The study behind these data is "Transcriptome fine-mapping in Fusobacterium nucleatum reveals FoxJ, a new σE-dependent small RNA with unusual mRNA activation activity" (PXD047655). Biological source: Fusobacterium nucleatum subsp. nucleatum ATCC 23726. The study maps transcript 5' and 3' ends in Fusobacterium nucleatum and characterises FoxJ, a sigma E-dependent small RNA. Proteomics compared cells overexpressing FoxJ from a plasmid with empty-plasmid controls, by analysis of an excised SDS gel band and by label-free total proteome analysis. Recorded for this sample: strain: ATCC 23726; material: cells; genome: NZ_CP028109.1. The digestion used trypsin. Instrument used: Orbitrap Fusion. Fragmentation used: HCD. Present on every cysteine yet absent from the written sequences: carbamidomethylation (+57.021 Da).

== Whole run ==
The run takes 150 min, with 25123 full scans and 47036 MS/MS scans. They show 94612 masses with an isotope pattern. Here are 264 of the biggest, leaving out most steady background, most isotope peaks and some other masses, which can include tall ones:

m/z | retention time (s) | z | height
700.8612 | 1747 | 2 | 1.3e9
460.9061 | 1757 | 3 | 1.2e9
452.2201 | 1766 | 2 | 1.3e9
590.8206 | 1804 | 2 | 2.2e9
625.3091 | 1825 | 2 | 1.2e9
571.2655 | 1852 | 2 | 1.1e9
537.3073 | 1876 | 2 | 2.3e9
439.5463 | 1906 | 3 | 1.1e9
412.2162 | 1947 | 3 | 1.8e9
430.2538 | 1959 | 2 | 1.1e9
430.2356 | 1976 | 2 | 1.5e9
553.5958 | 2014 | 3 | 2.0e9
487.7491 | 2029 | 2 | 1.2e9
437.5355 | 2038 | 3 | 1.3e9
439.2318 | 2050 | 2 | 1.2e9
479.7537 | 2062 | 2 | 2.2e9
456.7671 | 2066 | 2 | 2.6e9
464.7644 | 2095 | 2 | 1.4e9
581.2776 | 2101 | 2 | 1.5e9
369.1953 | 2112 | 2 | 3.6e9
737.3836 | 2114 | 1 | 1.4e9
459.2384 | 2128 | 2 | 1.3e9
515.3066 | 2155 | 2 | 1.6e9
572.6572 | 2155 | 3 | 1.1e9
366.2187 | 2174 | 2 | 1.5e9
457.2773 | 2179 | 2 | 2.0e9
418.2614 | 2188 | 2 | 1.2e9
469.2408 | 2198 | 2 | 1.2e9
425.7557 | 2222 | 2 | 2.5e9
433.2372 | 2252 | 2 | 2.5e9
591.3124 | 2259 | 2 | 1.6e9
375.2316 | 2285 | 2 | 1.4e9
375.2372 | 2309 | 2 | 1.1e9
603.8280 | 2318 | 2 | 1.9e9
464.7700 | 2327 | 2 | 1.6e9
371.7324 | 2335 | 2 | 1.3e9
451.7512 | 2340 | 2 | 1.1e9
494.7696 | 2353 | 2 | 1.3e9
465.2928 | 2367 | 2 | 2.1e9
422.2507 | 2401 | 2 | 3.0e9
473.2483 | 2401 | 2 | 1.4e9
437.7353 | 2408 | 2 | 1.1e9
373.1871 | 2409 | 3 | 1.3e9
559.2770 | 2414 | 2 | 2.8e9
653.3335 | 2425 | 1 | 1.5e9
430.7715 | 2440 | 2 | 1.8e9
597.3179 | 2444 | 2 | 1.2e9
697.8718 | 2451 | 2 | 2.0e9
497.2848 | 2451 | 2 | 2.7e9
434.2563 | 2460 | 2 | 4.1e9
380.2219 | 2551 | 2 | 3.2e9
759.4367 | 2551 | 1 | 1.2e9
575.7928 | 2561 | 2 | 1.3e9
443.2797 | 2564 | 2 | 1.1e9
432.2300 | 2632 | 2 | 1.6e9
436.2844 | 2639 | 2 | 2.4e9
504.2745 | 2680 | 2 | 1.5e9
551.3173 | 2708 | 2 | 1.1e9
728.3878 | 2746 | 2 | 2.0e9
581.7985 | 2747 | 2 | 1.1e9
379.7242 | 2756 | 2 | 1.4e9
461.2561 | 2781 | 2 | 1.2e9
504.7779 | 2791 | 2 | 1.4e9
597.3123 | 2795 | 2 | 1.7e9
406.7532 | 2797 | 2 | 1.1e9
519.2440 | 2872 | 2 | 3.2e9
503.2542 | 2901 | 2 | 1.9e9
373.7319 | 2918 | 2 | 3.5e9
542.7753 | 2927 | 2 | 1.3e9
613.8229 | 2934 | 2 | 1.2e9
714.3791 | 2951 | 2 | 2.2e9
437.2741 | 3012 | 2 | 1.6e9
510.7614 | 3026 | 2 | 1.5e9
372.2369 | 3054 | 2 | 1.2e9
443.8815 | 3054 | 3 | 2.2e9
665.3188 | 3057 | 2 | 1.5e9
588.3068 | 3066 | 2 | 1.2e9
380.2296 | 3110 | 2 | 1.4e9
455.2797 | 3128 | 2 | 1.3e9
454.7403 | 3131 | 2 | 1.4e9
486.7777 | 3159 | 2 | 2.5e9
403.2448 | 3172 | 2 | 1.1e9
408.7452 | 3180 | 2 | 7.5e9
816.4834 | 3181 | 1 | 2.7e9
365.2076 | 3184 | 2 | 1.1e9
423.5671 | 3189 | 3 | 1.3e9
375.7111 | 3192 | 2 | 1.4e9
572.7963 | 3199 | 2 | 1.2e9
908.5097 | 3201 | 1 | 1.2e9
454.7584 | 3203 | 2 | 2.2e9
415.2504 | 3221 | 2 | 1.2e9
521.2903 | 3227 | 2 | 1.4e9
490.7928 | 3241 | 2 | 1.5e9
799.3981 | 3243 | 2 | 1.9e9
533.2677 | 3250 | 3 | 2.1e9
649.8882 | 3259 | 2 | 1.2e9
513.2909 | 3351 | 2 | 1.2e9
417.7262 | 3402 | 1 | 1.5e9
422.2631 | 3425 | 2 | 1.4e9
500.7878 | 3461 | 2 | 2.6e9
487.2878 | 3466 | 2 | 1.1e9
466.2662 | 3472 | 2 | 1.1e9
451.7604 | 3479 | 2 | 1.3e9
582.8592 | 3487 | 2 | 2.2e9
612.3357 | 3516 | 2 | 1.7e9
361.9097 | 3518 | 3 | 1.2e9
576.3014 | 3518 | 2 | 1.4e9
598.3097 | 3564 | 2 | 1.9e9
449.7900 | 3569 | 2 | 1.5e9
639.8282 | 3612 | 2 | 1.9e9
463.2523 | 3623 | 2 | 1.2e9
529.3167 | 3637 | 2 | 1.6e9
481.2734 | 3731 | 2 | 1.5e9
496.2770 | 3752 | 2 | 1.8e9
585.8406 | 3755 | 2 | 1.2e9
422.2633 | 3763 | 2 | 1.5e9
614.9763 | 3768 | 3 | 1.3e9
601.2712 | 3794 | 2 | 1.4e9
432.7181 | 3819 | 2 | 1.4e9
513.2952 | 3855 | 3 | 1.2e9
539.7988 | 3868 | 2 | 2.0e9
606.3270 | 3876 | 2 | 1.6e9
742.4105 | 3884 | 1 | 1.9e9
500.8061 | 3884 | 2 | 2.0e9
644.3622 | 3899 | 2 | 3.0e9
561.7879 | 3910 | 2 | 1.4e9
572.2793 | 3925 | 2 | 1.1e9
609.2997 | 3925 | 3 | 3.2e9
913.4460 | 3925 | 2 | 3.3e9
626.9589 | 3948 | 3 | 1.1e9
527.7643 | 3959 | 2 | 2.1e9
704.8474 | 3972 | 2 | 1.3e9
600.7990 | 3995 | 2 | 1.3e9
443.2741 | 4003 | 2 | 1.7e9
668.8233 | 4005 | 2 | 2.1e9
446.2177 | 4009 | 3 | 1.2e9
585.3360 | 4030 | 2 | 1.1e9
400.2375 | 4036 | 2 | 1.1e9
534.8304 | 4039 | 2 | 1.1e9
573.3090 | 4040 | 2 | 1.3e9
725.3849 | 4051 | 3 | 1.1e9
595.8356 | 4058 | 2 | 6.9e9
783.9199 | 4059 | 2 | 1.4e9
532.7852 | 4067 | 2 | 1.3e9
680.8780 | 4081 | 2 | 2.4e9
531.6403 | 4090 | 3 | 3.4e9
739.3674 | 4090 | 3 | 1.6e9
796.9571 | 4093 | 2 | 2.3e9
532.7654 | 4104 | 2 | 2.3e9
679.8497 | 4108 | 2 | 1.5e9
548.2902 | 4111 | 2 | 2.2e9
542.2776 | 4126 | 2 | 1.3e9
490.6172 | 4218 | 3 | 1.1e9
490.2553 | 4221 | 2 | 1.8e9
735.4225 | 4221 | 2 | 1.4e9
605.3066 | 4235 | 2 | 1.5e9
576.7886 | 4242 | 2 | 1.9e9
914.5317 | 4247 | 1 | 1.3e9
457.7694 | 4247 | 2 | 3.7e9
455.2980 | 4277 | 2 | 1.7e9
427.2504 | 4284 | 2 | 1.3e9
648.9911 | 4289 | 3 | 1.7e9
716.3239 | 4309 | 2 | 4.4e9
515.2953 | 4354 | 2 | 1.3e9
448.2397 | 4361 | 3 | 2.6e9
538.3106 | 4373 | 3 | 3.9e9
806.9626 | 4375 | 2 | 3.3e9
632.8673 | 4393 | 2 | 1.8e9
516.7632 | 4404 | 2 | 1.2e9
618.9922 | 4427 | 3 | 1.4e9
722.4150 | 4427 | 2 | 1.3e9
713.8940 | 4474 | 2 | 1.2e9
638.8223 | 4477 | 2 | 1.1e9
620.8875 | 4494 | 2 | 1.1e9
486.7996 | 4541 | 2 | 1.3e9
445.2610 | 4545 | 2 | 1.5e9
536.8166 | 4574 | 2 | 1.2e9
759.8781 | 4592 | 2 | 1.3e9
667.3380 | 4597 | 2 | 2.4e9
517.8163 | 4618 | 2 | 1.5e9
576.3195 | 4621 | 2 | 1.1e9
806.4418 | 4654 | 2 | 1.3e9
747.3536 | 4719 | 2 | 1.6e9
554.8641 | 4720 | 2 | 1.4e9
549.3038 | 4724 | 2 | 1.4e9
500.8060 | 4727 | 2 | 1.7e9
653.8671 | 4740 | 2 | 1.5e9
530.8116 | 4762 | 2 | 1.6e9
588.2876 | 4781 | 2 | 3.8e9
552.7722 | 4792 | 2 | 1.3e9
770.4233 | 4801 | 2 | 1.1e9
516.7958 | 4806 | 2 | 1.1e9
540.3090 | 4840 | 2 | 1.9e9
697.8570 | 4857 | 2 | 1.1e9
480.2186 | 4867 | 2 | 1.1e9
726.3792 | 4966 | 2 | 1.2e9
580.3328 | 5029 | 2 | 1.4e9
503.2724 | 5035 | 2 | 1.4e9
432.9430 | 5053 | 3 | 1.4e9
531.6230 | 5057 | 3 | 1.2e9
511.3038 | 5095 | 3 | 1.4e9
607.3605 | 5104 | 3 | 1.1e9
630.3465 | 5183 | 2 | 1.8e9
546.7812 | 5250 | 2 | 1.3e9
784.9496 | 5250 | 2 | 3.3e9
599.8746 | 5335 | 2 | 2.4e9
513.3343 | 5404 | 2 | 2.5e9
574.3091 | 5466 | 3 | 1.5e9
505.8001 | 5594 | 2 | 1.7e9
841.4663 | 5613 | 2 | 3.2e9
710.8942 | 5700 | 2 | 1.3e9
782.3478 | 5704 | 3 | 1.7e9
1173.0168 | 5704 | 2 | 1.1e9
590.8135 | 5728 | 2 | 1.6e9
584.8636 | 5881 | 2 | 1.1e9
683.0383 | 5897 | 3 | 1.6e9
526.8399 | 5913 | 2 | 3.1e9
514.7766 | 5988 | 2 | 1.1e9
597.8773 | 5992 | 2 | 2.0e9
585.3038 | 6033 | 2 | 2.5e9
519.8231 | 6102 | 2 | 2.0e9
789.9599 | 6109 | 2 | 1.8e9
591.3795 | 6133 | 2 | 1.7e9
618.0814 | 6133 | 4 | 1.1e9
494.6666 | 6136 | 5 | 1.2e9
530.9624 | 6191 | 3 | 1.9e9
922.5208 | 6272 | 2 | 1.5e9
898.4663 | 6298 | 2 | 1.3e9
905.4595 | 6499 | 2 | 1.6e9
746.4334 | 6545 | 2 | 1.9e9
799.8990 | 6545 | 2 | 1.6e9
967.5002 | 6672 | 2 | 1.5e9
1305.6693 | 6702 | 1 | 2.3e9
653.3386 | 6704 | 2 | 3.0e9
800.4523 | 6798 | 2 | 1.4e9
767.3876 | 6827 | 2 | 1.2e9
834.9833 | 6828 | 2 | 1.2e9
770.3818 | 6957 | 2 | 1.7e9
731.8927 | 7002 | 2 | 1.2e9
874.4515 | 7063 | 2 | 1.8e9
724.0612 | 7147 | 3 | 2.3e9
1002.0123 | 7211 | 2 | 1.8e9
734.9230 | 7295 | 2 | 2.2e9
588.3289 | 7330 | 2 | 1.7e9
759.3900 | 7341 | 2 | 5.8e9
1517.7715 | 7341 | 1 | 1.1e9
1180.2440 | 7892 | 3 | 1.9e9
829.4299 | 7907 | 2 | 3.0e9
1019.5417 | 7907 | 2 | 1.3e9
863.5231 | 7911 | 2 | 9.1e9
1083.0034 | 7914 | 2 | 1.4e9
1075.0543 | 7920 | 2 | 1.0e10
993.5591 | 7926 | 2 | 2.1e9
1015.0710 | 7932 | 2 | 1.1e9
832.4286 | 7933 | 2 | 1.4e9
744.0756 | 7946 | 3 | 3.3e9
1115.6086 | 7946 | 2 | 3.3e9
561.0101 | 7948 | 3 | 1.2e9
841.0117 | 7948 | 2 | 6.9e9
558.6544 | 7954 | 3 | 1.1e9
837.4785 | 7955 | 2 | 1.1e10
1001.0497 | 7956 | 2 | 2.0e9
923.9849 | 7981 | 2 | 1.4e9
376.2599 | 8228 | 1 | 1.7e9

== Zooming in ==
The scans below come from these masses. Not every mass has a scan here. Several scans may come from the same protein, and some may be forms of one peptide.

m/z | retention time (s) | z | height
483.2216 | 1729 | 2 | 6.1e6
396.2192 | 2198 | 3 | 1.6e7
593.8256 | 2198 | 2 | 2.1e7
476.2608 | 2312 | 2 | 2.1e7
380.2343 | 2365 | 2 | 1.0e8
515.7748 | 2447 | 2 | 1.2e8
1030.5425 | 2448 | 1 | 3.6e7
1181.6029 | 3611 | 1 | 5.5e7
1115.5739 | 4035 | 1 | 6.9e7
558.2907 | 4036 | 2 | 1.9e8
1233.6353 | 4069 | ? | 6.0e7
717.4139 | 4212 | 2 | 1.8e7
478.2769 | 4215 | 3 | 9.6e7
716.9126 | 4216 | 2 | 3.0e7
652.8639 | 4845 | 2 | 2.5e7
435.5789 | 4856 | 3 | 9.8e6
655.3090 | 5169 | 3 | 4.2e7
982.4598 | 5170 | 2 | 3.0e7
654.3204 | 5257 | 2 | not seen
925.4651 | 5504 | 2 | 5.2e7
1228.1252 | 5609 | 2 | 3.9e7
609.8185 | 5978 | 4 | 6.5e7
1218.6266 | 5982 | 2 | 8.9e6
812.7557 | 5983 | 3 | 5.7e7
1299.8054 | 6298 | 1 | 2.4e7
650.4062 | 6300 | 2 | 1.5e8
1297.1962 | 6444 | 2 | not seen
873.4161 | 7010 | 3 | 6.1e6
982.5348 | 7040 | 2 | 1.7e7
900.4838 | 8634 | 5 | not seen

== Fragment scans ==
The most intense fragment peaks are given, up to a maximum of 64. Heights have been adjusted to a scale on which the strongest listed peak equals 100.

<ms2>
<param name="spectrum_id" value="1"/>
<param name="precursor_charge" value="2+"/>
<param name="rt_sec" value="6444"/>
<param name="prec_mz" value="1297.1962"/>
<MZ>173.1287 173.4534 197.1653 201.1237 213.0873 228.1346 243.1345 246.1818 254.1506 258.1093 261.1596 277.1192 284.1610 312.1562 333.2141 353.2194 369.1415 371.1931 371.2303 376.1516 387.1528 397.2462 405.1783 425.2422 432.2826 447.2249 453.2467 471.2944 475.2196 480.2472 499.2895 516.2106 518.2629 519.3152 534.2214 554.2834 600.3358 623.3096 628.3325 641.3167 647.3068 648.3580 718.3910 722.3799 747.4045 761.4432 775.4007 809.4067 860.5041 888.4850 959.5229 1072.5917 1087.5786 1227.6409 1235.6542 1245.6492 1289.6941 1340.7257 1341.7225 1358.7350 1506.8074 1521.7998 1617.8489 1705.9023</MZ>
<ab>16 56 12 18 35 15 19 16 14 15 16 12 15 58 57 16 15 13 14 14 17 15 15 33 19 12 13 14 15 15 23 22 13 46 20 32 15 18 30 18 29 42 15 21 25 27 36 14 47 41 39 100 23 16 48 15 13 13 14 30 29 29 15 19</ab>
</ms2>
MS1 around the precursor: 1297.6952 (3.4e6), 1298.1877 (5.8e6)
Peptide matches:
#1 KIEGAEFLAQGTIYPDVIESVSVK: confident, 99%
Annotation: y2 = 246.18, y3 = 333.21, y4 = 432.28, y5 = 519.32, y6 = 648.36, y7 = 761.44, y8 = 860.50, y10 = 1072.59, y11 = 1235.65, y14 = 1506.81, y16 = 1705.90, b3 = 371.23, b5 = 499.29, b6 = 628.33, b7 = 775.40, b8 = 888.49, b9 = 959.52, b10 = 1087.58, b12 = 1245.65, b13 = 1358.74, b14 = 1521.80, y15-NH3 = 1617.85, b3-H2O = 353.22, b12-H2O = 1227.64, b13-H2O = 1340.73, a5 = 471.29, a6 = 600.34, a7 = 747.40, int PD = 213.09, int IE = 243.13, int EGA = 258.11, int FL = 261.16, int EF = 277.12, int PDV = 312.16, int IEGA = 371.19, int YPD = 376.15, int EGAE = 387.15, int GAEF = 405.18, int PDVI = 425.24, int YPDV = 475.22, int PDVIE = 554.28, int PDVIES = 641.32, b13-H2O isotope = 1341.72

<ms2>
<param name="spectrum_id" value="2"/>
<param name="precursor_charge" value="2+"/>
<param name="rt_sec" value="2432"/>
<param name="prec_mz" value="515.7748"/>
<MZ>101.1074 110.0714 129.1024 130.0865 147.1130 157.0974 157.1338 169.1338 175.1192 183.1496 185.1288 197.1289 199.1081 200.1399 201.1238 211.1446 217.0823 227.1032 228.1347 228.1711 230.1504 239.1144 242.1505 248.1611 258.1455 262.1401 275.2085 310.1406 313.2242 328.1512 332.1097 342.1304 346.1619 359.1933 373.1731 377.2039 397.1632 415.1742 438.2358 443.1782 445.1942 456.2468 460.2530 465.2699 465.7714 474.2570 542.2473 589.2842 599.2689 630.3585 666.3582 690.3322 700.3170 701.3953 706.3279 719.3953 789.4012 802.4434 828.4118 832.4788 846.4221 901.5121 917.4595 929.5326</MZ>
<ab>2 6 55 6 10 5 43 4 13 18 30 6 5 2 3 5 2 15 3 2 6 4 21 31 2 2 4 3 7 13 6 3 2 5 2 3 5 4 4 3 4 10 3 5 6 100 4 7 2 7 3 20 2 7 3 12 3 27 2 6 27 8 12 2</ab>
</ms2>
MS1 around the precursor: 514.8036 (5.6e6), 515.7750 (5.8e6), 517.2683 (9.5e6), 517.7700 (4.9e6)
Peptide matches:
#1 LAGVTDPETK: confident, 99%
Annotation: y1 = 147.11, y2 = 248.16, y3 = 377.20, y4 = 474.26, y5 = 589.28, y6 = 690.33, y7 = 789.40, y8 = 846.42, y9 = 917.46, b2 = 185.13, b3 = 242.15, y1-H2O = 129.10, y1-NH3 = 130.09, y2-H2O = 230.15, y3-H2O = 359.19, y4-H2O = 456.25, y8-H2O = 828.41, a2 = 157.13, int GV = 157.10, int PE-CO = 199.11, int VT = 201.12, int TD = 217.08, int PE = 227.10, int AGV = 228.13, int GVT = 258.15, int PET-H2O = 310.14, int PET = 328.15, int DPE = 342.13, int GVTD = 373.17, int TDPE = 443.18, immonium K = 101.11

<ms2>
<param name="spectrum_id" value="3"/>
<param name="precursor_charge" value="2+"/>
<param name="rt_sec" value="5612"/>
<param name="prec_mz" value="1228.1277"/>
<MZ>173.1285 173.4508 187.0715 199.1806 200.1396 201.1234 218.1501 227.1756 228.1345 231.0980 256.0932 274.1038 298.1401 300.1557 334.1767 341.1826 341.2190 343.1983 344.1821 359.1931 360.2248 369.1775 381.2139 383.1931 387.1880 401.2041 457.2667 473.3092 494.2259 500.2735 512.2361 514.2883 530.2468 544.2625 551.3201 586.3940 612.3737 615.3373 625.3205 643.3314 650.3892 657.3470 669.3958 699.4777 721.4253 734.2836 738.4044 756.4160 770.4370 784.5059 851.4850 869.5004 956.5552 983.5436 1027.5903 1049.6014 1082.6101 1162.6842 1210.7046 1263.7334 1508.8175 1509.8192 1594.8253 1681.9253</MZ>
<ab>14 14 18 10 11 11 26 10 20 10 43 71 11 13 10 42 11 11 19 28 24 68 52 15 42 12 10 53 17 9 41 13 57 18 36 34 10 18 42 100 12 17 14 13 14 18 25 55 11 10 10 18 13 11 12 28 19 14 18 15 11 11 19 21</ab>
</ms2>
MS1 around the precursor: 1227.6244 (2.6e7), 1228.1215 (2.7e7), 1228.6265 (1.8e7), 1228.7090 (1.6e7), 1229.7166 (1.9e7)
Peptide matches:
#1 ELGIPDYM(ox)VDRHPFPGPGLGIR at M+3: tentative, 60%
#2 something else: tentative, 40%
Annotation: y6 = 612.37, y7 = 669.40, b3 = 300.16, b6 = 625.32

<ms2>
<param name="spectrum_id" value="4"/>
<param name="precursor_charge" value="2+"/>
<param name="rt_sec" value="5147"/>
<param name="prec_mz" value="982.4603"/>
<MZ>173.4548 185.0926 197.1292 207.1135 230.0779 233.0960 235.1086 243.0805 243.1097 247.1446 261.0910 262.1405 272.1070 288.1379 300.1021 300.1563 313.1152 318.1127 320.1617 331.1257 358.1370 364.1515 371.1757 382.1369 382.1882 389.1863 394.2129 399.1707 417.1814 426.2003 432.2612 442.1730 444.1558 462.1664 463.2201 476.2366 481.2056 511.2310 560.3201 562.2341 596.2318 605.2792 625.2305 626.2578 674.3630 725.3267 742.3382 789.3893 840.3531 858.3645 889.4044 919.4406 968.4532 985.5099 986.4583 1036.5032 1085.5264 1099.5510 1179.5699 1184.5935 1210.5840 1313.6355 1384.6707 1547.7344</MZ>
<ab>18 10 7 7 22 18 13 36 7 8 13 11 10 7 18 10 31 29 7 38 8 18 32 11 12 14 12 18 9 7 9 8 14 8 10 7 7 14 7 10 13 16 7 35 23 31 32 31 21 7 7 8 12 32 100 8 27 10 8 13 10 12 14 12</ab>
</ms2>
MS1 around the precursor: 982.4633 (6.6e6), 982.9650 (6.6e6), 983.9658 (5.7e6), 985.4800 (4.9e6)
Peptide matches:
#1 EMGVYAEVVPFHEDVDK: confident, 99%
Annotation: y2 = 262.14, y4 = 476.24, y5 = 605.28, y6 = 742.34, y7 = 889.40, y8 = 986.46, y9 = 1085.53, y10 = 1184.59, y11 = 1313.64, y12 = 1384.67, y13 = 1547.73, b2 = 261.09, b3 = 318.11, b4 = 417.18, y8-H2O = 968.45, b2-H2O = 243.08, b3-H2O = 300.10, b4-H2O = 399.17, b5-H2O = 562.23, a2 = 233.10, a4 = 389.19, int MGV = 288.14, int AEV = 300.16, int GVY = 320.16, int YAE = 364.15, int HED = 382.14, int PFH = 382.19, int VYAE = 463.22, int HEDV = 481.21, int PFHE = 511.23, int PFHED = 626.26, int PFHEDV = 725.33
Probable co-eluting peptide: DNTMYIQNPVDNQWVK (2+, m/z 982.96): b2 = 230.08, b3 = 331.13, y3 = 432.26, b4 = 462.17, y4 = 560.32, b5 = 625.23, y5 = 674.36, y6 = 789.39, y8 = 985.51, y9 = 1099.55

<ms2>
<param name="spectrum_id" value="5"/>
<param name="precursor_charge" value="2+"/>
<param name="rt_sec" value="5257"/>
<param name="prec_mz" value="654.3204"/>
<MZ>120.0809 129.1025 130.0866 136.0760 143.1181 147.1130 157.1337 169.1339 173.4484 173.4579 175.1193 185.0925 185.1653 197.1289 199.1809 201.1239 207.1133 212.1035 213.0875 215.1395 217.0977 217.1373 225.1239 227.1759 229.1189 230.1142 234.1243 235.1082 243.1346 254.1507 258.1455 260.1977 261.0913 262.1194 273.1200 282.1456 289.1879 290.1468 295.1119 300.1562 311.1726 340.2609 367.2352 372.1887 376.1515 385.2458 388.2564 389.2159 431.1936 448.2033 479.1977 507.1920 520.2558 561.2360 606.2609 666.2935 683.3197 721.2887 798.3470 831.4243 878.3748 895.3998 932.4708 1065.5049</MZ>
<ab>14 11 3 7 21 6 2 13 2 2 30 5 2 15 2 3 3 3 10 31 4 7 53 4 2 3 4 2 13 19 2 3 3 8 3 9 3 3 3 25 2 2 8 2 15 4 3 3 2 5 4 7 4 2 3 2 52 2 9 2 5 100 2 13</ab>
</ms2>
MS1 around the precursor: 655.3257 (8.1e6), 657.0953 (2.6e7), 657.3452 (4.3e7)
Peptide matches:
#1 ELGIPDYMVDR: confident, 99%
Annotation: y1 = 175.12, y2 = 290.15, y3 = 389.22, y4 = 520.26, y5 = 683.32, y6 = 798.35, y7 = 895.40, y7^2 = 448.20, y9 = 1065.50, b2 = 243.13, b3 = 300.16, y2-NH3 = 273.12, y3-NH3 = 372.19, y5-NH3 = 666.29, y7-NH3 = 878.37, b2-H2O = 225.12, b3-H2O = 282.15, a2 = 215.14, int PD-CO = 185.09, int PD = 213.09, int YM = 295.11, int PDY = 376.15, int PDYM = 507.19, int PDYMV = 606.26, int PDYMVD = 721.29, immonium Y = 136.08

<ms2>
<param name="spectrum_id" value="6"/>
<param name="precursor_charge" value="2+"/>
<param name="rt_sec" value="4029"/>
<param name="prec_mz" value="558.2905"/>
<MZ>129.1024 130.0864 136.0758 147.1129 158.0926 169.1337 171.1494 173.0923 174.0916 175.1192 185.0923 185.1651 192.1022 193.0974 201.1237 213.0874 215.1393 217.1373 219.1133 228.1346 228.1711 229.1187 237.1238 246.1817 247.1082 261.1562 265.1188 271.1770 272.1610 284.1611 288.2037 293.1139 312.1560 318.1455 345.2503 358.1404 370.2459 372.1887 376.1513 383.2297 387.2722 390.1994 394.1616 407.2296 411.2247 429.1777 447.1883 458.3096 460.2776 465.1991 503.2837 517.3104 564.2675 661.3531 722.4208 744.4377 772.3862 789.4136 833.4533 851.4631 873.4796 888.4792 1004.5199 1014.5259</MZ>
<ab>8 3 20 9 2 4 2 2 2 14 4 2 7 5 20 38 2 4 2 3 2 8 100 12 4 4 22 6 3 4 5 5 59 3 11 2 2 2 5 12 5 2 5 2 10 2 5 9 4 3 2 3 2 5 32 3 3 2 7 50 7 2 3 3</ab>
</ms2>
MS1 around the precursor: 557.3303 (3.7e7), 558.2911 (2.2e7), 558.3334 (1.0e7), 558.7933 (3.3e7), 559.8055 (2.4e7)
Peptide matches:
#1 TYEYTAVLR: confident, 99%
Annotation: y1 = 175.12, y2 = 288.20, y3 = 387.27, y4 = 458.31, y6 = 722.42, y7 = 851.46, y8 = 1014.53, b2 = 265.12, b3 = 394.16, y1-NH3 = 158.09, y2-NH3 = 271.18, y3-NH3 = 370.25, y7-H2O = 833.45, b2-H2O = 247.11, b3-H2O = 376.15, a2 = 237.12, int TA = 173.09, int TAV = 272.16, int YE = 293.11, int EYTA = 465.20, immonium Y = 136.08

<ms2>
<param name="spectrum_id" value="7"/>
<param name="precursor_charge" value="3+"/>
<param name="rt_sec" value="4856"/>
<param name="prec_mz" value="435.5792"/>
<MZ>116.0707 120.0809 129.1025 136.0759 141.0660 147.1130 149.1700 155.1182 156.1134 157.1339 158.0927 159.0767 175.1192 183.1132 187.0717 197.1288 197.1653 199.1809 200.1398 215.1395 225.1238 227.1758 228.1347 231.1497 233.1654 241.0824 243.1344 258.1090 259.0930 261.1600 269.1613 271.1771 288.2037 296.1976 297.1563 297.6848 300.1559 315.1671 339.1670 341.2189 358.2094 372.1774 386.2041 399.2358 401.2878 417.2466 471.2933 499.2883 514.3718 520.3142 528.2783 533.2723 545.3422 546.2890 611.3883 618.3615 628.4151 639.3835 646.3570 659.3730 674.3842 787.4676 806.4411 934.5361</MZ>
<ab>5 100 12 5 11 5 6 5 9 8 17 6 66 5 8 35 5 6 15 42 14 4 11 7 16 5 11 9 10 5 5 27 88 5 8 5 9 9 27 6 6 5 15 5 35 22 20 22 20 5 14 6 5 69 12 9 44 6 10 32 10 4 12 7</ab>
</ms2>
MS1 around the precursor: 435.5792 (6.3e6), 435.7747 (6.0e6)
Peptide matches:
#1 KADAIFIEELR: confident, 99%
Annotation: y1 = 175.12, y2 = 288.20, y3 = 417.25, y4 = 546.29, y5 = 659.37, y6 = 806.44, b2 = 200.14, b3 = 315.17, b4 = 386.20, b5 = 499.29, b6 = 646.36, y1-NH3 = 158.09, y2-NH3 = 271.18, y3-H2O = 399.24, y4-H2O = 528.28, b2-NH3 = 183.11, b3-H2O = 297.16, a4 = 358.21, a5 = 471.29, a6 = 618.36, int AD-CO = 159.08, int AD = 187.07, int IE-CO = 215.14, int IE-H2O = 225.12, int IF-CO = 233.17, int EE-H2O = 241.08, int IE = 243.13, int ADA = 258.11, int EE = 259.09, int IF = 261.16, int DAI = 300.16, int IEE = 372.18, immonium F = 120.08

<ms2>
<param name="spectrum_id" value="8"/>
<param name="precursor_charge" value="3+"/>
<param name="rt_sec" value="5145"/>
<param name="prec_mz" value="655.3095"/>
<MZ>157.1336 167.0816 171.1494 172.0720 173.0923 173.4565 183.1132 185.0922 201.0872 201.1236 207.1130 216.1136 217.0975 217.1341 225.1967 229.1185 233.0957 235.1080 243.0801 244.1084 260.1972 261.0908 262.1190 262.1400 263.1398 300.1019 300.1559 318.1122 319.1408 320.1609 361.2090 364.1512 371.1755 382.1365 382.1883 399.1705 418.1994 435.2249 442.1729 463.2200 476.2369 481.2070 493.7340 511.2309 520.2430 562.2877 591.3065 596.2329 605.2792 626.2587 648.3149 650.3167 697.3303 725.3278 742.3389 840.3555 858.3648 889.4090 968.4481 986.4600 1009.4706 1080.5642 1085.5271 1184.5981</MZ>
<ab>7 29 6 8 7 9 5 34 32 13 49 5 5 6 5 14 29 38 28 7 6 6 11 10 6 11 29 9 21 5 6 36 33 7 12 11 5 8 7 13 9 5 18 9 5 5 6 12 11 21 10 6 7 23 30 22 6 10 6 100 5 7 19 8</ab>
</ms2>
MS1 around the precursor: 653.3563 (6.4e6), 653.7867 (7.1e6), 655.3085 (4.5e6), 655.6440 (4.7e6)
Same neutral mass as scan 4, at another charge and at about the same time. Shared peaks include that scan's y2, y4, y5, y6, y7, y8, y9 and y10.
Peptide matches:
#1 EMGVYAEVVPFHEDVDK: confident, 99%
Annotation: y2 = 262.14, y3 = 361.21, y4 = 476.24, y5 = 605.28, y6 = 742.34, y7 = 889.41, y8 = 986.46, y8^2 = 493.73, y9 = 1085.53, y10 = 1184.60, b2 = 261.09, b3 = 318.11, y8-H2O = 968.45, y11-H2O^2 = 648.31, b2-H2O = 243.08, b3-H2O = 300.10, b4-H2O = 399.17, a2 = 233.10, int AEV = 300.16, int GVY = 320.16, int YAE = 364.15, int HED = 382.14, int PFH = 382.19, int VYAE = 463.22, int HEDV = 481.21, int PFHE = 511.23, int PFHED = 626.26, int PFHEDV = 725.33

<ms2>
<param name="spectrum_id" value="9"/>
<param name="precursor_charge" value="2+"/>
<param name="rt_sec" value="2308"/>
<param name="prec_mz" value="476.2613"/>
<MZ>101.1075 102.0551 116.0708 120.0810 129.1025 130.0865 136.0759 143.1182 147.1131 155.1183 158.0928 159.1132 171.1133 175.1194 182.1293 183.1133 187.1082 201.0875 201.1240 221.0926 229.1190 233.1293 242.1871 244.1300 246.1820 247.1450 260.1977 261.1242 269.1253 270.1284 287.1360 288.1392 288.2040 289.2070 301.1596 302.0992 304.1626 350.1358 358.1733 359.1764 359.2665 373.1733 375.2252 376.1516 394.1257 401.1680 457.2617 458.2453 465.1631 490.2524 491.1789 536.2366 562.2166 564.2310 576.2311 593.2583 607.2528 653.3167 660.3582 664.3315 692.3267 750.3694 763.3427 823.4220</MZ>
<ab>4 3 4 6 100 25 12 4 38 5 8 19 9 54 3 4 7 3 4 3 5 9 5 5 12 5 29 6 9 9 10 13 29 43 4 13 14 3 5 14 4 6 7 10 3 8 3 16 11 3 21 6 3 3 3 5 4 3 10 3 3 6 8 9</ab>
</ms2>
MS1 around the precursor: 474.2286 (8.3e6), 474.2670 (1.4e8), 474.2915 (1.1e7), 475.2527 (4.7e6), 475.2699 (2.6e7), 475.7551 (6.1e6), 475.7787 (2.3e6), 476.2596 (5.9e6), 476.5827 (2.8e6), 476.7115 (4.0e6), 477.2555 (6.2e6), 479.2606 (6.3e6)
Peptide matches:
#1 KYGEDVLK: confident, 99%
Annotation: y1 = 147.11, y2 = 260.20, y3 = 359.27, y6 = 660.36, y7 = 823.42, b5 = 593.26, b6 = 692.33, y1-H2O = 129.10, y1-NH3 = 130.09, y2-H2O = 242.19, b5-NH3 = 576.23, a1 = 101.11, a6 = 664.33, int GED = 302.10, int YGE = 350.14, int GEDV = 401.17, int YGED = 465.16, immonium E = 102.06, immonium Y = 136.08

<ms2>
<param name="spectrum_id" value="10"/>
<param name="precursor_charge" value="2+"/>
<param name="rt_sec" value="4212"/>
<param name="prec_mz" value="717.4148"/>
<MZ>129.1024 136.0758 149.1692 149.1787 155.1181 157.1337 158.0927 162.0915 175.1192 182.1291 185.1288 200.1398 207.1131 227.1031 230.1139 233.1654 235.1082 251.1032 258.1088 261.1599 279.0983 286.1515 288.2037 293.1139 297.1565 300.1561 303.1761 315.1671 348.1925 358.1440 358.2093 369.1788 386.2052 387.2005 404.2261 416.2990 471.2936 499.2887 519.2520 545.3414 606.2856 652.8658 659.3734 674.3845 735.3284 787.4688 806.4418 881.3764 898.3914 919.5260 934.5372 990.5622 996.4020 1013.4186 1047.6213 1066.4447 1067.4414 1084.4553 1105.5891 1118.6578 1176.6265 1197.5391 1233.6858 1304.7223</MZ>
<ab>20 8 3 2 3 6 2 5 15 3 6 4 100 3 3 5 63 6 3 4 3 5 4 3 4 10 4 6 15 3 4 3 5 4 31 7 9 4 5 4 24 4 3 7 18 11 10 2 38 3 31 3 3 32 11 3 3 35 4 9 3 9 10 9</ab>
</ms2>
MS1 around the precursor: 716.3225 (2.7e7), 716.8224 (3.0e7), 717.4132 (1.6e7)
Peptide matches:
#1 KADAIFIEELRK at M+1: confident, 99%
Annotation: y3 = 416.30, y4 = 545.34, y5 = 674.38, y6 = 787.47, y7 = 934.54, y8 = 1047.62, y9 = 1118.66, y10 = 1233.69, y11 = 1304.72, y11^2 = 652.87, b2 = 200.14, b3 = 315.17, b4 = 386.21, b5 = 499.29, y1-H2O = 129.10, b2-H2O = 182.13, b3-H2O = 297.16, b4-NH3 = 369.18, a4 = 358.21, a5 = 471.29

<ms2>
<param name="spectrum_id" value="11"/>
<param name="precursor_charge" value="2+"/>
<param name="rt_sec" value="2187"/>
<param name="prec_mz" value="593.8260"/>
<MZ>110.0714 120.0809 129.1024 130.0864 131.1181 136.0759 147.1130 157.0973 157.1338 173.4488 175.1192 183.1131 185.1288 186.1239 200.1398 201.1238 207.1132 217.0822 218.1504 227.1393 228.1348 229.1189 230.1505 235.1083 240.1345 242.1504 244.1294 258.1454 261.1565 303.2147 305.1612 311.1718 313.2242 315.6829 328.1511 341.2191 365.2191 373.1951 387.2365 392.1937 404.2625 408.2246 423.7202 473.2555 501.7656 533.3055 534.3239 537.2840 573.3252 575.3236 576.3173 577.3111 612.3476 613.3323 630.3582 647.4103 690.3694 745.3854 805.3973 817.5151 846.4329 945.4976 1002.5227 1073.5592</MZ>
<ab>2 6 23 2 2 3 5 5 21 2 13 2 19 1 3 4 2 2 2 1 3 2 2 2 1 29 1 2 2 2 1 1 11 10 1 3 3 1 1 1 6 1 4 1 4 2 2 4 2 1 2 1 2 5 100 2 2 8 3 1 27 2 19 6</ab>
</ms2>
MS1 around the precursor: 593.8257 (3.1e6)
Compared with scan 2, this peptide measures about 156.10 Da heavier. Shared peaks include scan 2's b2 and b3. Moved by the same mass: that scan's y1 to 303.21 (y2 here), y2 to 404.26 (y3 here), y3 to 533.31 (y4 here), y4 to 630.36 (y5 here), y5 to 745.39 (y6 here).
Peptide matches:
#1 LAGVTDPETKR: confident, 99%
Annotation: y1 = 175.12, y2 = 303.21, y3 = 404.26, y4 = 533.31, y5 = 630.36, y5^2 = 315.68, y6 = 745.39, y6^2 = 373.20, y7 = 846.43, y7^2 = 423.72, y8 = 945.50, y8^2 = 473.26, y9 = 1002.52, y9^2 = 501.77, y10 = 1073.56, y10^2 = 537.28, b2 = 185.13, b3 = 242.15, b4 = 341.22, y3-NH3 = 387.24, y5-H2O = 612.35, y5-NH3 = 613.33, a2 = 157.13, a4 = 313.22, int GV-CO = 129.10, int GV = 157.10, int VT-H2O = 183.11, int VT = 201.12, int TD = 217.08, int AGV = 228.13, int TK = 230.15, int GVT-H2O = 240.13, int GVT = 258.15, int PET = 328.15

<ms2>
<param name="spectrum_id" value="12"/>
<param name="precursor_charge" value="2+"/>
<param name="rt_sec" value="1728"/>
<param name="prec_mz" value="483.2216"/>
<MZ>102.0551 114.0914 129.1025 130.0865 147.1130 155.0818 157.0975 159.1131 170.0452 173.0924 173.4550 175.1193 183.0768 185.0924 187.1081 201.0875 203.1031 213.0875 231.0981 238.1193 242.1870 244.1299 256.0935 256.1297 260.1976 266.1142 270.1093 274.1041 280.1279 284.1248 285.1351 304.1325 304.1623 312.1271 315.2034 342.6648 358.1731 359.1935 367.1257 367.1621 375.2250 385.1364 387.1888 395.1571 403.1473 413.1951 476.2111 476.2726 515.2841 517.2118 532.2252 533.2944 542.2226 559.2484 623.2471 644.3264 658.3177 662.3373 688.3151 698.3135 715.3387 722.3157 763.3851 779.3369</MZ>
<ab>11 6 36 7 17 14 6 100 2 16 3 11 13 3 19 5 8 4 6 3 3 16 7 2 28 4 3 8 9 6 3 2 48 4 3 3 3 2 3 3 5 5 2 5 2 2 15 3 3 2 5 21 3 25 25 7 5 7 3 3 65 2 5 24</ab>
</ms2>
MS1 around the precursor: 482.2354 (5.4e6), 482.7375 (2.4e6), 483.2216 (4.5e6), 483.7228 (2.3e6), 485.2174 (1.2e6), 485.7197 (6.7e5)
Peptide matches:
#1 SVGVM(ox)GDER: confident, 99%
Annotation: y1 = 175.12, y2 = 304.16, y4 = 476.21, y5 = 623.25, y5^2 = 312.13, y6 = 722.32, y7 = 779.34, b2 = 187.11, b3 = 244.13, y5-CH4SO = 559.25, y5-CH4SO^2 = 280.13, y6-CH4SO = 658.32, y7-CH4SO = 715.34, a2 = 159.11, int GVM(ox) = 304.13, immonium E = 102.06
Probable co-eluting peptide: EATEGTDLK (2+, m/z 482.24): y1 = 147.11, b2 = 201.09, y2 = 260.20, y3 = 375.23, y4 = 476.27, y5 = 533.29, y6 = 662.34, y7 = 763.39

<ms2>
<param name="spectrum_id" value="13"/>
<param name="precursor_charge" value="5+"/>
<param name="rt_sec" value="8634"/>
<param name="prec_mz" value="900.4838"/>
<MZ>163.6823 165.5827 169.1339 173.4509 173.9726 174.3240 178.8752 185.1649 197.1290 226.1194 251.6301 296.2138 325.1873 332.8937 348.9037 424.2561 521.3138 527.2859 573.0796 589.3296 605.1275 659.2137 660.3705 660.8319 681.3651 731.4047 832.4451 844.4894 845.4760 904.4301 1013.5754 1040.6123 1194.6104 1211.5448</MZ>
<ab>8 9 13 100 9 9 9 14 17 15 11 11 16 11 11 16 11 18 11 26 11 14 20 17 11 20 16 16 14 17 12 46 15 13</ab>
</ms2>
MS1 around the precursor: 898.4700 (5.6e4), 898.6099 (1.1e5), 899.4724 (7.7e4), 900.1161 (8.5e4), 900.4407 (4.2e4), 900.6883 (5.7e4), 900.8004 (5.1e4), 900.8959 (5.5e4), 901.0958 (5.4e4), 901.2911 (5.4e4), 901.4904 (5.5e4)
Peptide matches: none found

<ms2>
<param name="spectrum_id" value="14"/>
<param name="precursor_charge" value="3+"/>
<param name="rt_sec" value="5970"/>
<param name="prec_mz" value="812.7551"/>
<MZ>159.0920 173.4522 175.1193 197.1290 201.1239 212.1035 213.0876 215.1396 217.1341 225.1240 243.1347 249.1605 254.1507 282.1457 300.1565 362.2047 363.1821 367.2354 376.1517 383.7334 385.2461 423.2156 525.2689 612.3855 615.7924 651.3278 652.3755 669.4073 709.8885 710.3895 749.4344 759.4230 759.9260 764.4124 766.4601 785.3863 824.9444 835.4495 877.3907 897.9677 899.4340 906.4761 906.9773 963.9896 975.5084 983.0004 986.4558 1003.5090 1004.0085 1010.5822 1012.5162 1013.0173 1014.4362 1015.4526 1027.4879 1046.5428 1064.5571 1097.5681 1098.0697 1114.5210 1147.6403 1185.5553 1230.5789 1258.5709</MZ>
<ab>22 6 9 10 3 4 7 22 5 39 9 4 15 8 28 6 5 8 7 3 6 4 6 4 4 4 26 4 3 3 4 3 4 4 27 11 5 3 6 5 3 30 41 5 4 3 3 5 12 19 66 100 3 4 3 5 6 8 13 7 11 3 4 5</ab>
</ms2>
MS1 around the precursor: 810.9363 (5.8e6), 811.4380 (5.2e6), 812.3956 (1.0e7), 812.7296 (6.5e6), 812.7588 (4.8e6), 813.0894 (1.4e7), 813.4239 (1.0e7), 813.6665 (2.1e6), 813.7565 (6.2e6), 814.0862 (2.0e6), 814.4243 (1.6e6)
Against scan 5, the neutral mass is about 1128.62 Da heavier. The peaks in common include that scan's b2, b3 and y1. Shifted by that mass, divided by the ion's charge: scan 5's y7^2 to 1012.52 (y18^2 here).
Peptide matches:
#1 ELGIPDYMVDRHPFPGPGLGIR: confident, 99%
Annotation: y1 = 175.12, y6 = 612.39, y7 = 669.41, y8 = 766.46, y8^2 = 383.73, y10 = 1010.58, y11 = 1147.64, y12^2 = 652.38, y13^2 = 709.89, y14^2 = 759.42, y15^2 = 824.94, y16^2 = 906.48, y17^2 = 963.99, y18^2 = 1012.52, y20^2 = 1097.57, b2 = 243.13, b3 = 300.16, y8-NH3 = 749.43, y16-NH3^2 = 897.97, y18-H2O^2 = 1003.51, y18-NH3^2 = 1004.01, b2-H2O = 225.12, b3-H2O = 282.15, a2 = 215.14, int GPG = 212.10, int PD = 213.09, int PDY = 376.15, y13^2 isotope = 710.39, y14^2 isotope = 759.93, y16^2 isotope = 906.98, y18^2 isotope = 1013.02, y20^2 isotope = 1098.07
Probable co-eluting peptide: WVHLDIAGTAWASGANPYYSQK (3+, m/z 812.40): y3 = 362.20, b3 = 423.22, y4 = 525.27, b5 = 651.33, b6 = 764.41, y6 = 785.39, b7 = 835.45, y7 = 899.43, y9 = 1027.49, b10 = 1064.56, y10 = 1114.52, y11 = 1185.56

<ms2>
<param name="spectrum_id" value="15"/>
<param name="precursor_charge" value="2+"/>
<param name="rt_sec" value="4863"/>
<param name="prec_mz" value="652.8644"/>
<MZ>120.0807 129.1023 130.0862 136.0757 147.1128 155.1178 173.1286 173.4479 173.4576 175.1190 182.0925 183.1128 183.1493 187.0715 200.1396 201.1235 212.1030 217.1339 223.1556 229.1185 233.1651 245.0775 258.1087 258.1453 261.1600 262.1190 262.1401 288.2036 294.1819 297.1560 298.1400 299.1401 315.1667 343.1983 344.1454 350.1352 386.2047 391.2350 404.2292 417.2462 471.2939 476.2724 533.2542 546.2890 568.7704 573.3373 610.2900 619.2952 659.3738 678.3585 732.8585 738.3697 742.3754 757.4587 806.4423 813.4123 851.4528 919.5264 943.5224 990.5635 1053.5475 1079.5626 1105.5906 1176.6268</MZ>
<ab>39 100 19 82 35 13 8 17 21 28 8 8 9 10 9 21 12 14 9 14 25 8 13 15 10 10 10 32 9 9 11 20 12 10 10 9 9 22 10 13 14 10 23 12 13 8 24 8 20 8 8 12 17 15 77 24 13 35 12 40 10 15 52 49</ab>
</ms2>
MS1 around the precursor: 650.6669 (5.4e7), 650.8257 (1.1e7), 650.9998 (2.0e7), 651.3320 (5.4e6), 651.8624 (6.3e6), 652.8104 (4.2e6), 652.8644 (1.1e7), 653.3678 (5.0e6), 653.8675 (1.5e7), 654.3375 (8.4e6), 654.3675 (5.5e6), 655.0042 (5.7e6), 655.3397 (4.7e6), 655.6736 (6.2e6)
The same neutral mass as scan 7, at another charge and at about the same time. Recurring here: that scan's b3, b4, y1, y2, y3, y4, y5 and y6.
Peptide matches:
#1 KADAIFIEELR: confident, 99%
Annotation: y1 = 175.12, y2 = 288.20, y3 = 417.25, y4 = 546.29, y5 = 659.37, y6 = 806.44, y7 = 919.53, y8 = 990.56, y9 = 1105.59, y10 = 1176.63, b2 = 200.14, b3 = 315.17, b4 = 386.20, b2-NH3 = 183.11, b3-H2O = 297.16, b3-NH3 = 298.14, int ADA = 258.11, immonium F = 120.08

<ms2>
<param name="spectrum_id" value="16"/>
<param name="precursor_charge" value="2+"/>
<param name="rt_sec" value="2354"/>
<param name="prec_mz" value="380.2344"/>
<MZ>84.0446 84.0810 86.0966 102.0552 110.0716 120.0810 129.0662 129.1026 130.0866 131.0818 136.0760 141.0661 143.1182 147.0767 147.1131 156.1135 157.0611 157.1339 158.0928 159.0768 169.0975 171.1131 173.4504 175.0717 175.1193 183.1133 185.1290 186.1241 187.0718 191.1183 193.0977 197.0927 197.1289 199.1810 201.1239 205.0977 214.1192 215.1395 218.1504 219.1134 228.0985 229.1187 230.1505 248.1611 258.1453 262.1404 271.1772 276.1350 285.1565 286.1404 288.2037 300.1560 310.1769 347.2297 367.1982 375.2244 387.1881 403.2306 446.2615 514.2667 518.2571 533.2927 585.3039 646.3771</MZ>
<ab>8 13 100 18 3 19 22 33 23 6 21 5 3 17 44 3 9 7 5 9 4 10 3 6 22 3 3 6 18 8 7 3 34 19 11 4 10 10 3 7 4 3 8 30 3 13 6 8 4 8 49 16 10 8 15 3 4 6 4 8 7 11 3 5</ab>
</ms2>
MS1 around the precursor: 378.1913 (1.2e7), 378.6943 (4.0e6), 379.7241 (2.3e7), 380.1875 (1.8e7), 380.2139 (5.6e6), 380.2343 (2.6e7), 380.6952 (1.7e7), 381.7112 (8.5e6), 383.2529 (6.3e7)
Peptide matches:
#1 ILGEVTK: leaning, 80%
#2 something else: doubtful, 20%
Annotation: y1 = 147.11, y2 = 248.16, y3 = 347.23, y5 = 533.29, y6 = 646.38, y1-H2O = 129.10, y1-NH3 = 130.09, y2-H2O = 230.15, y5-H2O^2 = 258.15, a2 = 199.18, int GEV = 286.14, int LGE = 300.16, int GEVT = 387.19, immonium E-H2O = 84.04, immonium K-NH3 = 84.08, immonium L/I = 86.10, immonium E = 102.06

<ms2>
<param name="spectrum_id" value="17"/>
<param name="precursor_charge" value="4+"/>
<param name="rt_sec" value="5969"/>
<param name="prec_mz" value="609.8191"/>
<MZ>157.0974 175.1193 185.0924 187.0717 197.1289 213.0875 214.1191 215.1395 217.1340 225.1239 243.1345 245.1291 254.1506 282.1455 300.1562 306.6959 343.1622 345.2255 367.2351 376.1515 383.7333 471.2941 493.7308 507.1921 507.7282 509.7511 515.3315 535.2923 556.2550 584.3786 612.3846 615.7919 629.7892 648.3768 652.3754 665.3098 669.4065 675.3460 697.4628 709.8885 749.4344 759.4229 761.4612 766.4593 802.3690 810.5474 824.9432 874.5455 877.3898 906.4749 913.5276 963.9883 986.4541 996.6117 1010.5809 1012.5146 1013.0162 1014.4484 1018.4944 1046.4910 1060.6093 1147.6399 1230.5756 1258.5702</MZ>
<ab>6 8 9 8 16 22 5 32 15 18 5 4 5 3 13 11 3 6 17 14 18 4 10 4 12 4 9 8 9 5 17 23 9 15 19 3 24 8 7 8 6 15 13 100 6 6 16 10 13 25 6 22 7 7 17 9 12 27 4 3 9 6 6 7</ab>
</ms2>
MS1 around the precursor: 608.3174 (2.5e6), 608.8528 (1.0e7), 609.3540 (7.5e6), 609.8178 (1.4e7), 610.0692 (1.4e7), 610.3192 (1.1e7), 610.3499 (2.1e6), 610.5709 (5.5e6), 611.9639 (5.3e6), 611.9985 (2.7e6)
The same neutral mass as scan 14, at another charge and at about the same time. The peaks in common include that scan's y11, y12^2, y13^2, y14^2, y15^2, y16^2, y17^2 and y18^2.
Peptide matches:
#1 ELGIPDYMVDRHPFPGPGLGIR: confident, 99%
Annotation: y1 = 175.12, y3 = 345.23, y5 = 515.33, y6 = 612.38, y6^2 = 306.70, y7 = 669.41, y8 = 766.46, y8^2 = 383.73, y9 = 913.53, y10 = 1010.58, y11 = 1147.64, y12^2 = 652.38, y13^2 = 709.89, y14^2 = 759.42, y15^2 = 824.94, y16^2 = 906.47, y17^2 = 963.99, y18^2 = 1012.51, y18^3 = 675.35, b2 = 243.13, b3 = 300.16, b9 = 1018.49, y8-NH3 = 749.43, b2-H2O = 225.12, b3-H2O = 282.15, a2 = 215.14, int PD-CO = 185.09, int PD = 213.09, int PF-CO = 217.13, int PF = 245.13, int PDY = 376.15, int PDYM = 507.19, y18^2 isotope = 1013.02
Probable co-eluting peptide: GVGELLLM(ox)QIK (2+, m/z 608.85): b2 = 157.10, b3 = 214.12, b4 = 343.16, y4 = 535.29, y5 = 648.38, y6 = 761.46, y7 = 874.55, y9 = 1060.61

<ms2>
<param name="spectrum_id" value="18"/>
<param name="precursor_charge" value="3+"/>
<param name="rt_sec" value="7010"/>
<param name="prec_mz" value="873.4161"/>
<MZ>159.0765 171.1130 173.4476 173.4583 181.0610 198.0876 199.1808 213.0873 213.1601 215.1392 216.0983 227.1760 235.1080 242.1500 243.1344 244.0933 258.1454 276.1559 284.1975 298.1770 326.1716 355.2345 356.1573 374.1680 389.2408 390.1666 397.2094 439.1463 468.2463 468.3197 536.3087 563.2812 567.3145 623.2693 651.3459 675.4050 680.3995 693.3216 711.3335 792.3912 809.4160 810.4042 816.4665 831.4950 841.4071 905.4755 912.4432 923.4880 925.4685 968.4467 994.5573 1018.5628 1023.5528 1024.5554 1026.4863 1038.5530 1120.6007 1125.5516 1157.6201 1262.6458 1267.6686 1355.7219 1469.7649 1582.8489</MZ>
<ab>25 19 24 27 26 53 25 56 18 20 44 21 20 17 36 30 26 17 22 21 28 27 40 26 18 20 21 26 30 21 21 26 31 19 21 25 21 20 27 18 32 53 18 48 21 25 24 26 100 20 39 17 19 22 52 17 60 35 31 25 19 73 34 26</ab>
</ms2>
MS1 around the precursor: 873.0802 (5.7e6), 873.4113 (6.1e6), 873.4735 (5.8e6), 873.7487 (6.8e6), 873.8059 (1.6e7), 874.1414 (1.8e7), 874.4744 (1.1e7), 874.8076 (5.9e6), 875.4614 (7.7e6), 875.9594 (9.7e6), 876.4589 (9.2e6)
Peptide matches:
#1 SANTIDFM(ox)TATWSHLPYEFLEK at M+1: fairly confident, 90%
Annotation: y2 = 276.16, y3 = 389.24, y4 = 536.31, y7 = 925.47, y8 = 1038.55, y10 = 1262.65, b2 = 159.08, b4 = 374.17, y2-H2O = 258.15, y6-H2O = 810.40, b4-H2O = 356.16, int PYE = 390.17

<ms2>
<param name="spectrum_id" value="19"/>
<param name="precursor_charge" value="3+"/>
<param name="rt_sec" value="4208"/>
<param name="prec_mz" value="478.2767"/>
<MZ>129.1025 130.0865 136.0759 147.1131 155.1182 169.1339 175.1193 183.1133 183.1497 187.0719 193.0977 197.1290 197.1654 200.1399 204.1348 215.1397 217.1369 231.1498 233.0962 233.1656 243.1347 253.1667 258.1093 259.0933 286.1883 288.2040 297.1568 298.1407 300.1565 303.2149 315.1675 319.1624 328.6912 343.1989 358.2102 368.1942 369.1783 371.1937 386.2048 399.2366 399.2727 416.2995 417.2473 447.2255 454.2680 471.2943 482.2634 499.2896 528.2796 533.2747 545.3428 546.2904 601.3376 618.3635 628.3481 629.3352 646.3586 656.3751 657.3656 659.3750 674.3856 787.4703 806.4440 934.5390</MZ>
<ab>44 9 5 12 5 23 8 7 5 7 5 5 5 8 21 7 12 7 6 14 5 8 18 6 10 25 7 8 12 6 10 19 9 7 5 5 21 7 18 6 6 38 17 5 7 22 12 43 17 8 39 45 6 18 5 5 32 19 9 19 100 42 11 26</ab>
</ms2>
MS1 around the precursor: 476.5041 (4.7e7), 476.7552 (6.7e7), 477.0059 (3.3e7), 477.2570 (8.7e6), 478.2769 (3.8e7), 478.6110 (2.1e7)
Against scan 7, this peptide measures about 128.09 Da heavier. Shared peaks include that scan's b2, b3, b4, b5 and b6. Shifted by that mass: that scan's y1 to 303.21 (y2 here), y2 to 416.30 (y3 here), y3 to 545.34 (y4 here), y4 to 674.39 (y5 here), y5 to 787.47 (y6 here).
Peptide matches:
#1 KADAIFIEELRK: confident, 99%
Annotation: y1 = 147.11, y2 = 303.21, y3 = 416.30, y4 = 545.34, y5 = 674.39, y6 = 787.47, y7 = 934.54, b2 = 200.14, b3 = 315.17, b4 = 386.20, b5 = 499.29, b6 = 646.36, y1-H2O = 129.10, y1-NH3 = 130.09, y2-NH3 = 286.19, y3-NH3 = 399.27, y5-H2O = 656.38, y5-NH3 = 657.37, y5-H2O^2 = 328.69, b2-NH3 = 183.11, b3-H2O = 297.16, b3-NH3 = 298.14, b4-H2O = 368.19, b4-NH3 = 369.18, b5-NH3 = 482.26, b6-H2O = 628.35, b6-NH3 = 629.34, a4 = 358.21, a5 = 471.29, a6 = 618.36, int AD = 187.07, int IE-CO = 215.14, int IE = 243.13, int ADA = 258.11, int EE = 259.09, int DAI = 300.16, int ADAI = 371.19, int ELR = 399.24, int DAIF = 447.23, int EELR = 528.28

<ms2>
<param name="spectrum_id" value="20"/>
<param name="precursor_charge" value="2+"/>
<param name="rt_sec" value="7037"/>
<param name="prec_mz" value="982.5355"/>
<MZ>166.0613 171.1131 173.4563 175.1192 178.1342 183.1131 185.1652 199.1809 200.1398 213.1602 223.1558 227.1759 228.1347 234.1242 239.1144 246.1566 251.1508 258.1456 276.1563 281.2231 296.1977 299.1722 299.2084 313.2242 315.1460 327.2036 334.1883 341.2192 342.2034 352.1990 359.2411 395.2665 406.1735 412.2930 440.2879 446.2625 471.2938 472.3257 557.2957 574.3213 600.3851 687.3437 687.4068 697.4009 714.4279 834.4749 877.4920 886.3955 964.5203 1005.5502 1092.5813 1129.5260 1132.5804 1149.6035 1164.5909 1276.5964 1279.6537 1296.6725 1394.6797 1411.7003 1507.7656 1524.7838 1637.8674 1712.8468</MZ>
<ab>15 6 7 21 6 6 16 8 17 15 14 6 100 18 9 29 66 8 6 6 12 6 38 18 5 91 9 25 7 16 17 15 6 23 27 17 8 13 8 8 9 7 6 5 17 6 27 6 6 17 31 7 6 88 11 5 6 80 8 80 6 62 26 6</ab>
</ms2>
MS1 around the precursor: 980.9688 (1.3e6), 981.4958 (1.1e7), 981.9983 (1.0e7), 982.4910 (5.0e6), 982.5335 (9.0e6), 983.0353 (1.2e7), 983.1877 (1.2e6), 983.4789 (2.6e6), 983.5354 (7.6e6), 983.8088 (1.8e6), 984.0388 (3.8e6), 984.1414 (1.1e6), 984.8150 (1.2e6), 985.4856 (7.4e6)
Peptide matches:
#1 GGIVILDFGSQYNQLIAR: confident, 99%
Annotation: y1 = 175.12, y2 = 246.16, y3 = 359.24, y4 = 472.33, y5 = 600.39, y6 = 714.43, y7 = 877.49, y8 = 1005.55, y9 = 1092.58, y10 = 1149.60, y11 = 1296.67, y12 = 1411.70, y13 = 1524.78, y14 = 1637.87, b3 = 228.13, b4 = 327.20, b5 = 440.29, y6-NH3 = 697.40, y10-NH3 = 1132.58, y11-NH3 = 1279.65, y12-NH3 = 1394.68, y13-NH3 = 1507.77, a3 = 200.14, a4 = 299.21, a5 = 412.29, int GI = 171.11, int IV-CO = 185.17, int IL-CO = 199.18, int IV = 213.16, int IL = 227.18, int ILD = 342.20, int QYN = 406.17
Probable co-eluting peptide: LHTFEEEIEFIQGLEK (2+, m/z 981.50): b2 = 251.15, y2 = 276.16, b3 = 352.20, y4 = 446.26, y5 = 574.32, y6 = 687.41, y7 = 834.47, b7 = 886.40

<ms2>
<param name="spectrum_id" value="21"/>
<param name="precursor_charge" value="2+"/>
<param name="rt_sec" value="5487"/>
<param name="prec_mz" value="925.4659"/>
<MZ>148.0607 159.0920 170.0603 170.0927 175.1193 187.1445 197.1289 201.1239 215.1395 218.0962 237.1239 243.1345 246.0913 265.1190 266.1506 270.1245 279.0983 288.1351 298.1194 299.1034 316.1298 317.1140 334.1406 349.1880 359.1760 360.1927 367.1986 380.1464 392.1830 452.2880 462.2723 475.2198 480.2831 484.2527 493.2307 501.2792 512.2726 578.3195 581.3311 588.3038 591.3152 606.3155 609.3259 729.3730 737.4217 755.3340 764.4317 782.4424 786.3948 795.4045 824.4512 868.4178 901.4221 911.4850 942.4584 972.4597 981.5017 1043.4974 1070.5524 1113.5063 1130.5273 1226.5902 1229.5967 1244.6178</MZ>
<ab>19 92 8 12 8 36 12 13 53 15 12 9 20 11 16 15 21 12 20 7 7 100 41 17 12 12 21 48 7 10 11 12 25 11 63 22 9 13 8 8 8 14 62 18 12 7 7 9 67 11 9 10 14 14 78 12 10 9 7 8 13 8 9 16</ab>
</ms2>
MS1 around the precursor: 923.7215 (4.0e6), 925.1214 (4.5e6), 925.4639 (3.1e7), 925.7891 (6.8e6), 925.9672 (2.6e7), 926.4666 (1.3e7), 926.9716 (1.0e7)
Peptide matches:
#1 LTYDISSKPPATIEWE: fairly confident, 90%
Annotation: y1 = 148.06, y2 = 334.14, y8 = 942.46, y9 = 1070.55, y11 = 1244.62, b2 = 215.14, b4 = 493.23, b5 = 606.32, y2-H2O = 316.13, b2-H2O = 197.13, b3-H2O = 360.19, b4-H2O = 475.22, b5-H2O = 588.30, a2 = 187.14, a5 = 578.32, int PPA = 266.15, int PPAT = 367.20, int TYD = 380.15, int YDI = 392.18, int PPATI = 480.28, int PATIE = 512.27, int PPATIE = 609.33, immonium W = 159.09

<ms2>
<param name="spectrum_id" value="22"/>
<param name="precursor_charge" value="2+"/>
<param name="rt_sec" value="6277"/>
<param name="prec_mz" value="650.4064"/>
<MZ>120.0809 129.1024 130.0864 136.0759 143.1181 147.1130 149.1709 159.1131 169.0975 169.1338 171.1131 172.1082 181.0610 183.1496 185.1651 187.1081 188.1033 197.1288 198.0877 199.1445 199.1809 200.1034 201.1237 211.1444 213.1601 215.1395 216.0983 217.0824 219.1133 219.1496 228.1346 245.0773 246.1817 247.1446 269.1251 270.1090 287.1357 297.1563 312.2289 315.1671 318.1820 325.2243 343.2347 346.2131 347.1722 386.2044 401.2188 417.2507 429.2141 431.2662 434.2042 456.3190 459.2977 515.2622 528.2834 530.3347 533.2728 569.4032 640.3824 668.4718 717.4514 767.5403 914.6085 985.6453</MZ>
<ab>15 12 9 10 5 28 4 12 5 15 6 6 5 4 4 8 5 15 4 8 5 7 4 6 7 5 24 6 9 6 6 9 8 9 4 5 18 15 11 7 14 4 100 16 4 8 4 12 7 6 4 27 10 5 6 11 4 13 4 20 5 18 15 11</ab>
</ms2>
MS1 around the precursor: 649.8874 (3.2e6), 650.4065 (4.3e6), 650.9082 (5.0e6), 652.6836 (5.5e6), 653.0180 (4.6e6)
Peptide matches:
#1 VSQAFVVLLPVK: confident, 99%
Annotation: y1 = 147.11, y2 = 246.18, y3 = 343.23, y4 = 456.32, y5 = 569.40, y6 = 668.47, y7 = 767.54, y8 = 914.61, y9 = 985.65, b2 = 187.11, b3 = 315.17, b4 = 386.20, b5 = 533.27, y1-H2O = 129.10, y1-NH3 = 130.09, y3-H2O = 325.22, b2-H2O = 169.10, b3-H2O = 297.16, b5-H2O = 515.26, a2 = 159.11, int PV-CO = 169.13, int QA-CO = 172.11, int LP-CO = 183.15, int VL-CO = 185.17, int SQ-CO = 188.10, int PV = 197.13, int SQ-H2O = 198.09, int VV = 199.14, int QA = 200.10, int LP = 211.14, int VL = 213.16, int SQ = 216.10, int AF = 219.11, int FV-CO = 219.15, int FV = 247.14, int SQA-H2O = 269.13, int SQA = 287.14, int VVL = 312.23, int AFV = 318.18, int FVV = 346.21, int QAF = 347.17, int AFVV = 417.25, int SQAF = 434.20, int FVVL = 459.30, immonium F = 120.08

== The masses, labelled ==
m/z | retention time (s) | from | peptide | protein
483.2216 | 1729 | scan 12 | SVGVM(ox)GDER | guaA
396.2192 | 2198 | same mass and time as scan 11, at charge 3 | LAGVTDPETKR | guaA
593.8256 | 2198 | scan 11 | LAGVTDPETKR | guaA
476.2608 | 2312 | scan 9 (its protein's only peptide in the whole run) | KYGEDVLK | def (rests on one peptide)
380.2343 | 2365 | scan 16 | ILGEVTK (uncertain) | guaA, if the peptide is right
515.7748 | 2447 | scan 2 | LAGVTDPETK | guaA
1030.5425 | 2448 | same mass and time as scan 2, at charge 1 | LAGVTDPETK | guaA
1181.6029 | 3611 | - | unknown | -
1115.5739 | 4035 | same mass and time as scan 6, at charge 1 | TYEYTAVLR | guaA
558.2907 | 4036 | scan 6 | TYEYTAVLR | guaA
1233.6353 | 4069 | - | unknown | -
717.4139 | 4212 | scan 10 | KADAIFIEELRK at M+1 | a variant or close relative of guaA
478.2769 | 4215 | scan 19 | KADAIFIEELRK | a variant or close relative of guaA
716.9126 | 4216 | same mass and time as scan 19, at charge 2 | KADAIFIEELRK | a variant or close relative of guaA
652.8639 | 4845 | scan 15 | KADAIFIEELR | a variant or close relative of guaA
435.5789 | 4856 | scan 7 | KADAIFIEELR | a variant or close relative of guaA
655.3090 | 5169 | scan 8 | EMGVYAEVVPFHEDVDK | guaA
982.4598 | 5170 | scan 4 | EMGVYAEVVPFHEDVDK | guaA
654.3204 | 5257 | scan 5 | ELGIPDYMVDR | guaA
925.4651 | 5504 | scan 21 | LTYDISSKPPATIEWE | guaA
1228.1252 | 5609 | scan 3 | ELGIPDYM(ox)VDRHPFPGPGLGIR at M+3 (uncertain) | guaA, if the peptide is right
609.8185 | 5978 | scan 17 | ELGIPDYMVDRHPFPGPGLGIR | guaA
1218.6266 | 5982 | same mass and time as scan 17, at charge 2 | ELGIPDYMVDRHPFPGPGLGIR | guaA
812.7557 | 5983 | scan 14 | ELGIPDYMVDRHPFPGPGLGIR | guaA
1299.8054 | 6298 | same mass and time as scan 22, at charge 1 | VSQAFVVLLPVK | guaA
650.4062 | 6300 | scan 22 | VSQAFVVLLPVK | guaA
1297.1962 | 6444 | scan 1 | KIEGAEFLAQGTIYPDVIESVSVK | guaA
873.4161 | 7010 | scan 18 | SANTIDFM(ox)TATWSHLPYEFLEK at M+1 | guaA
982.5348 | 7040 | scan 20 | GGIVILDFGSQYNQLIAR | guaA
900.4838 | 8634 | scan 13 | unknown | -

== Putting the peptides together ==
- Scans 1, 2, 4, 5, 6, 7, 8, 10, 11, 12, 14, 15, 17, 18, 19, 20, 21 and 22: 14 peptides of GMP synthase [glutamine-hydrolyzing] (guaA, Q8RDR4) or of its close relatives. Scans 3 and 16 may belong here too.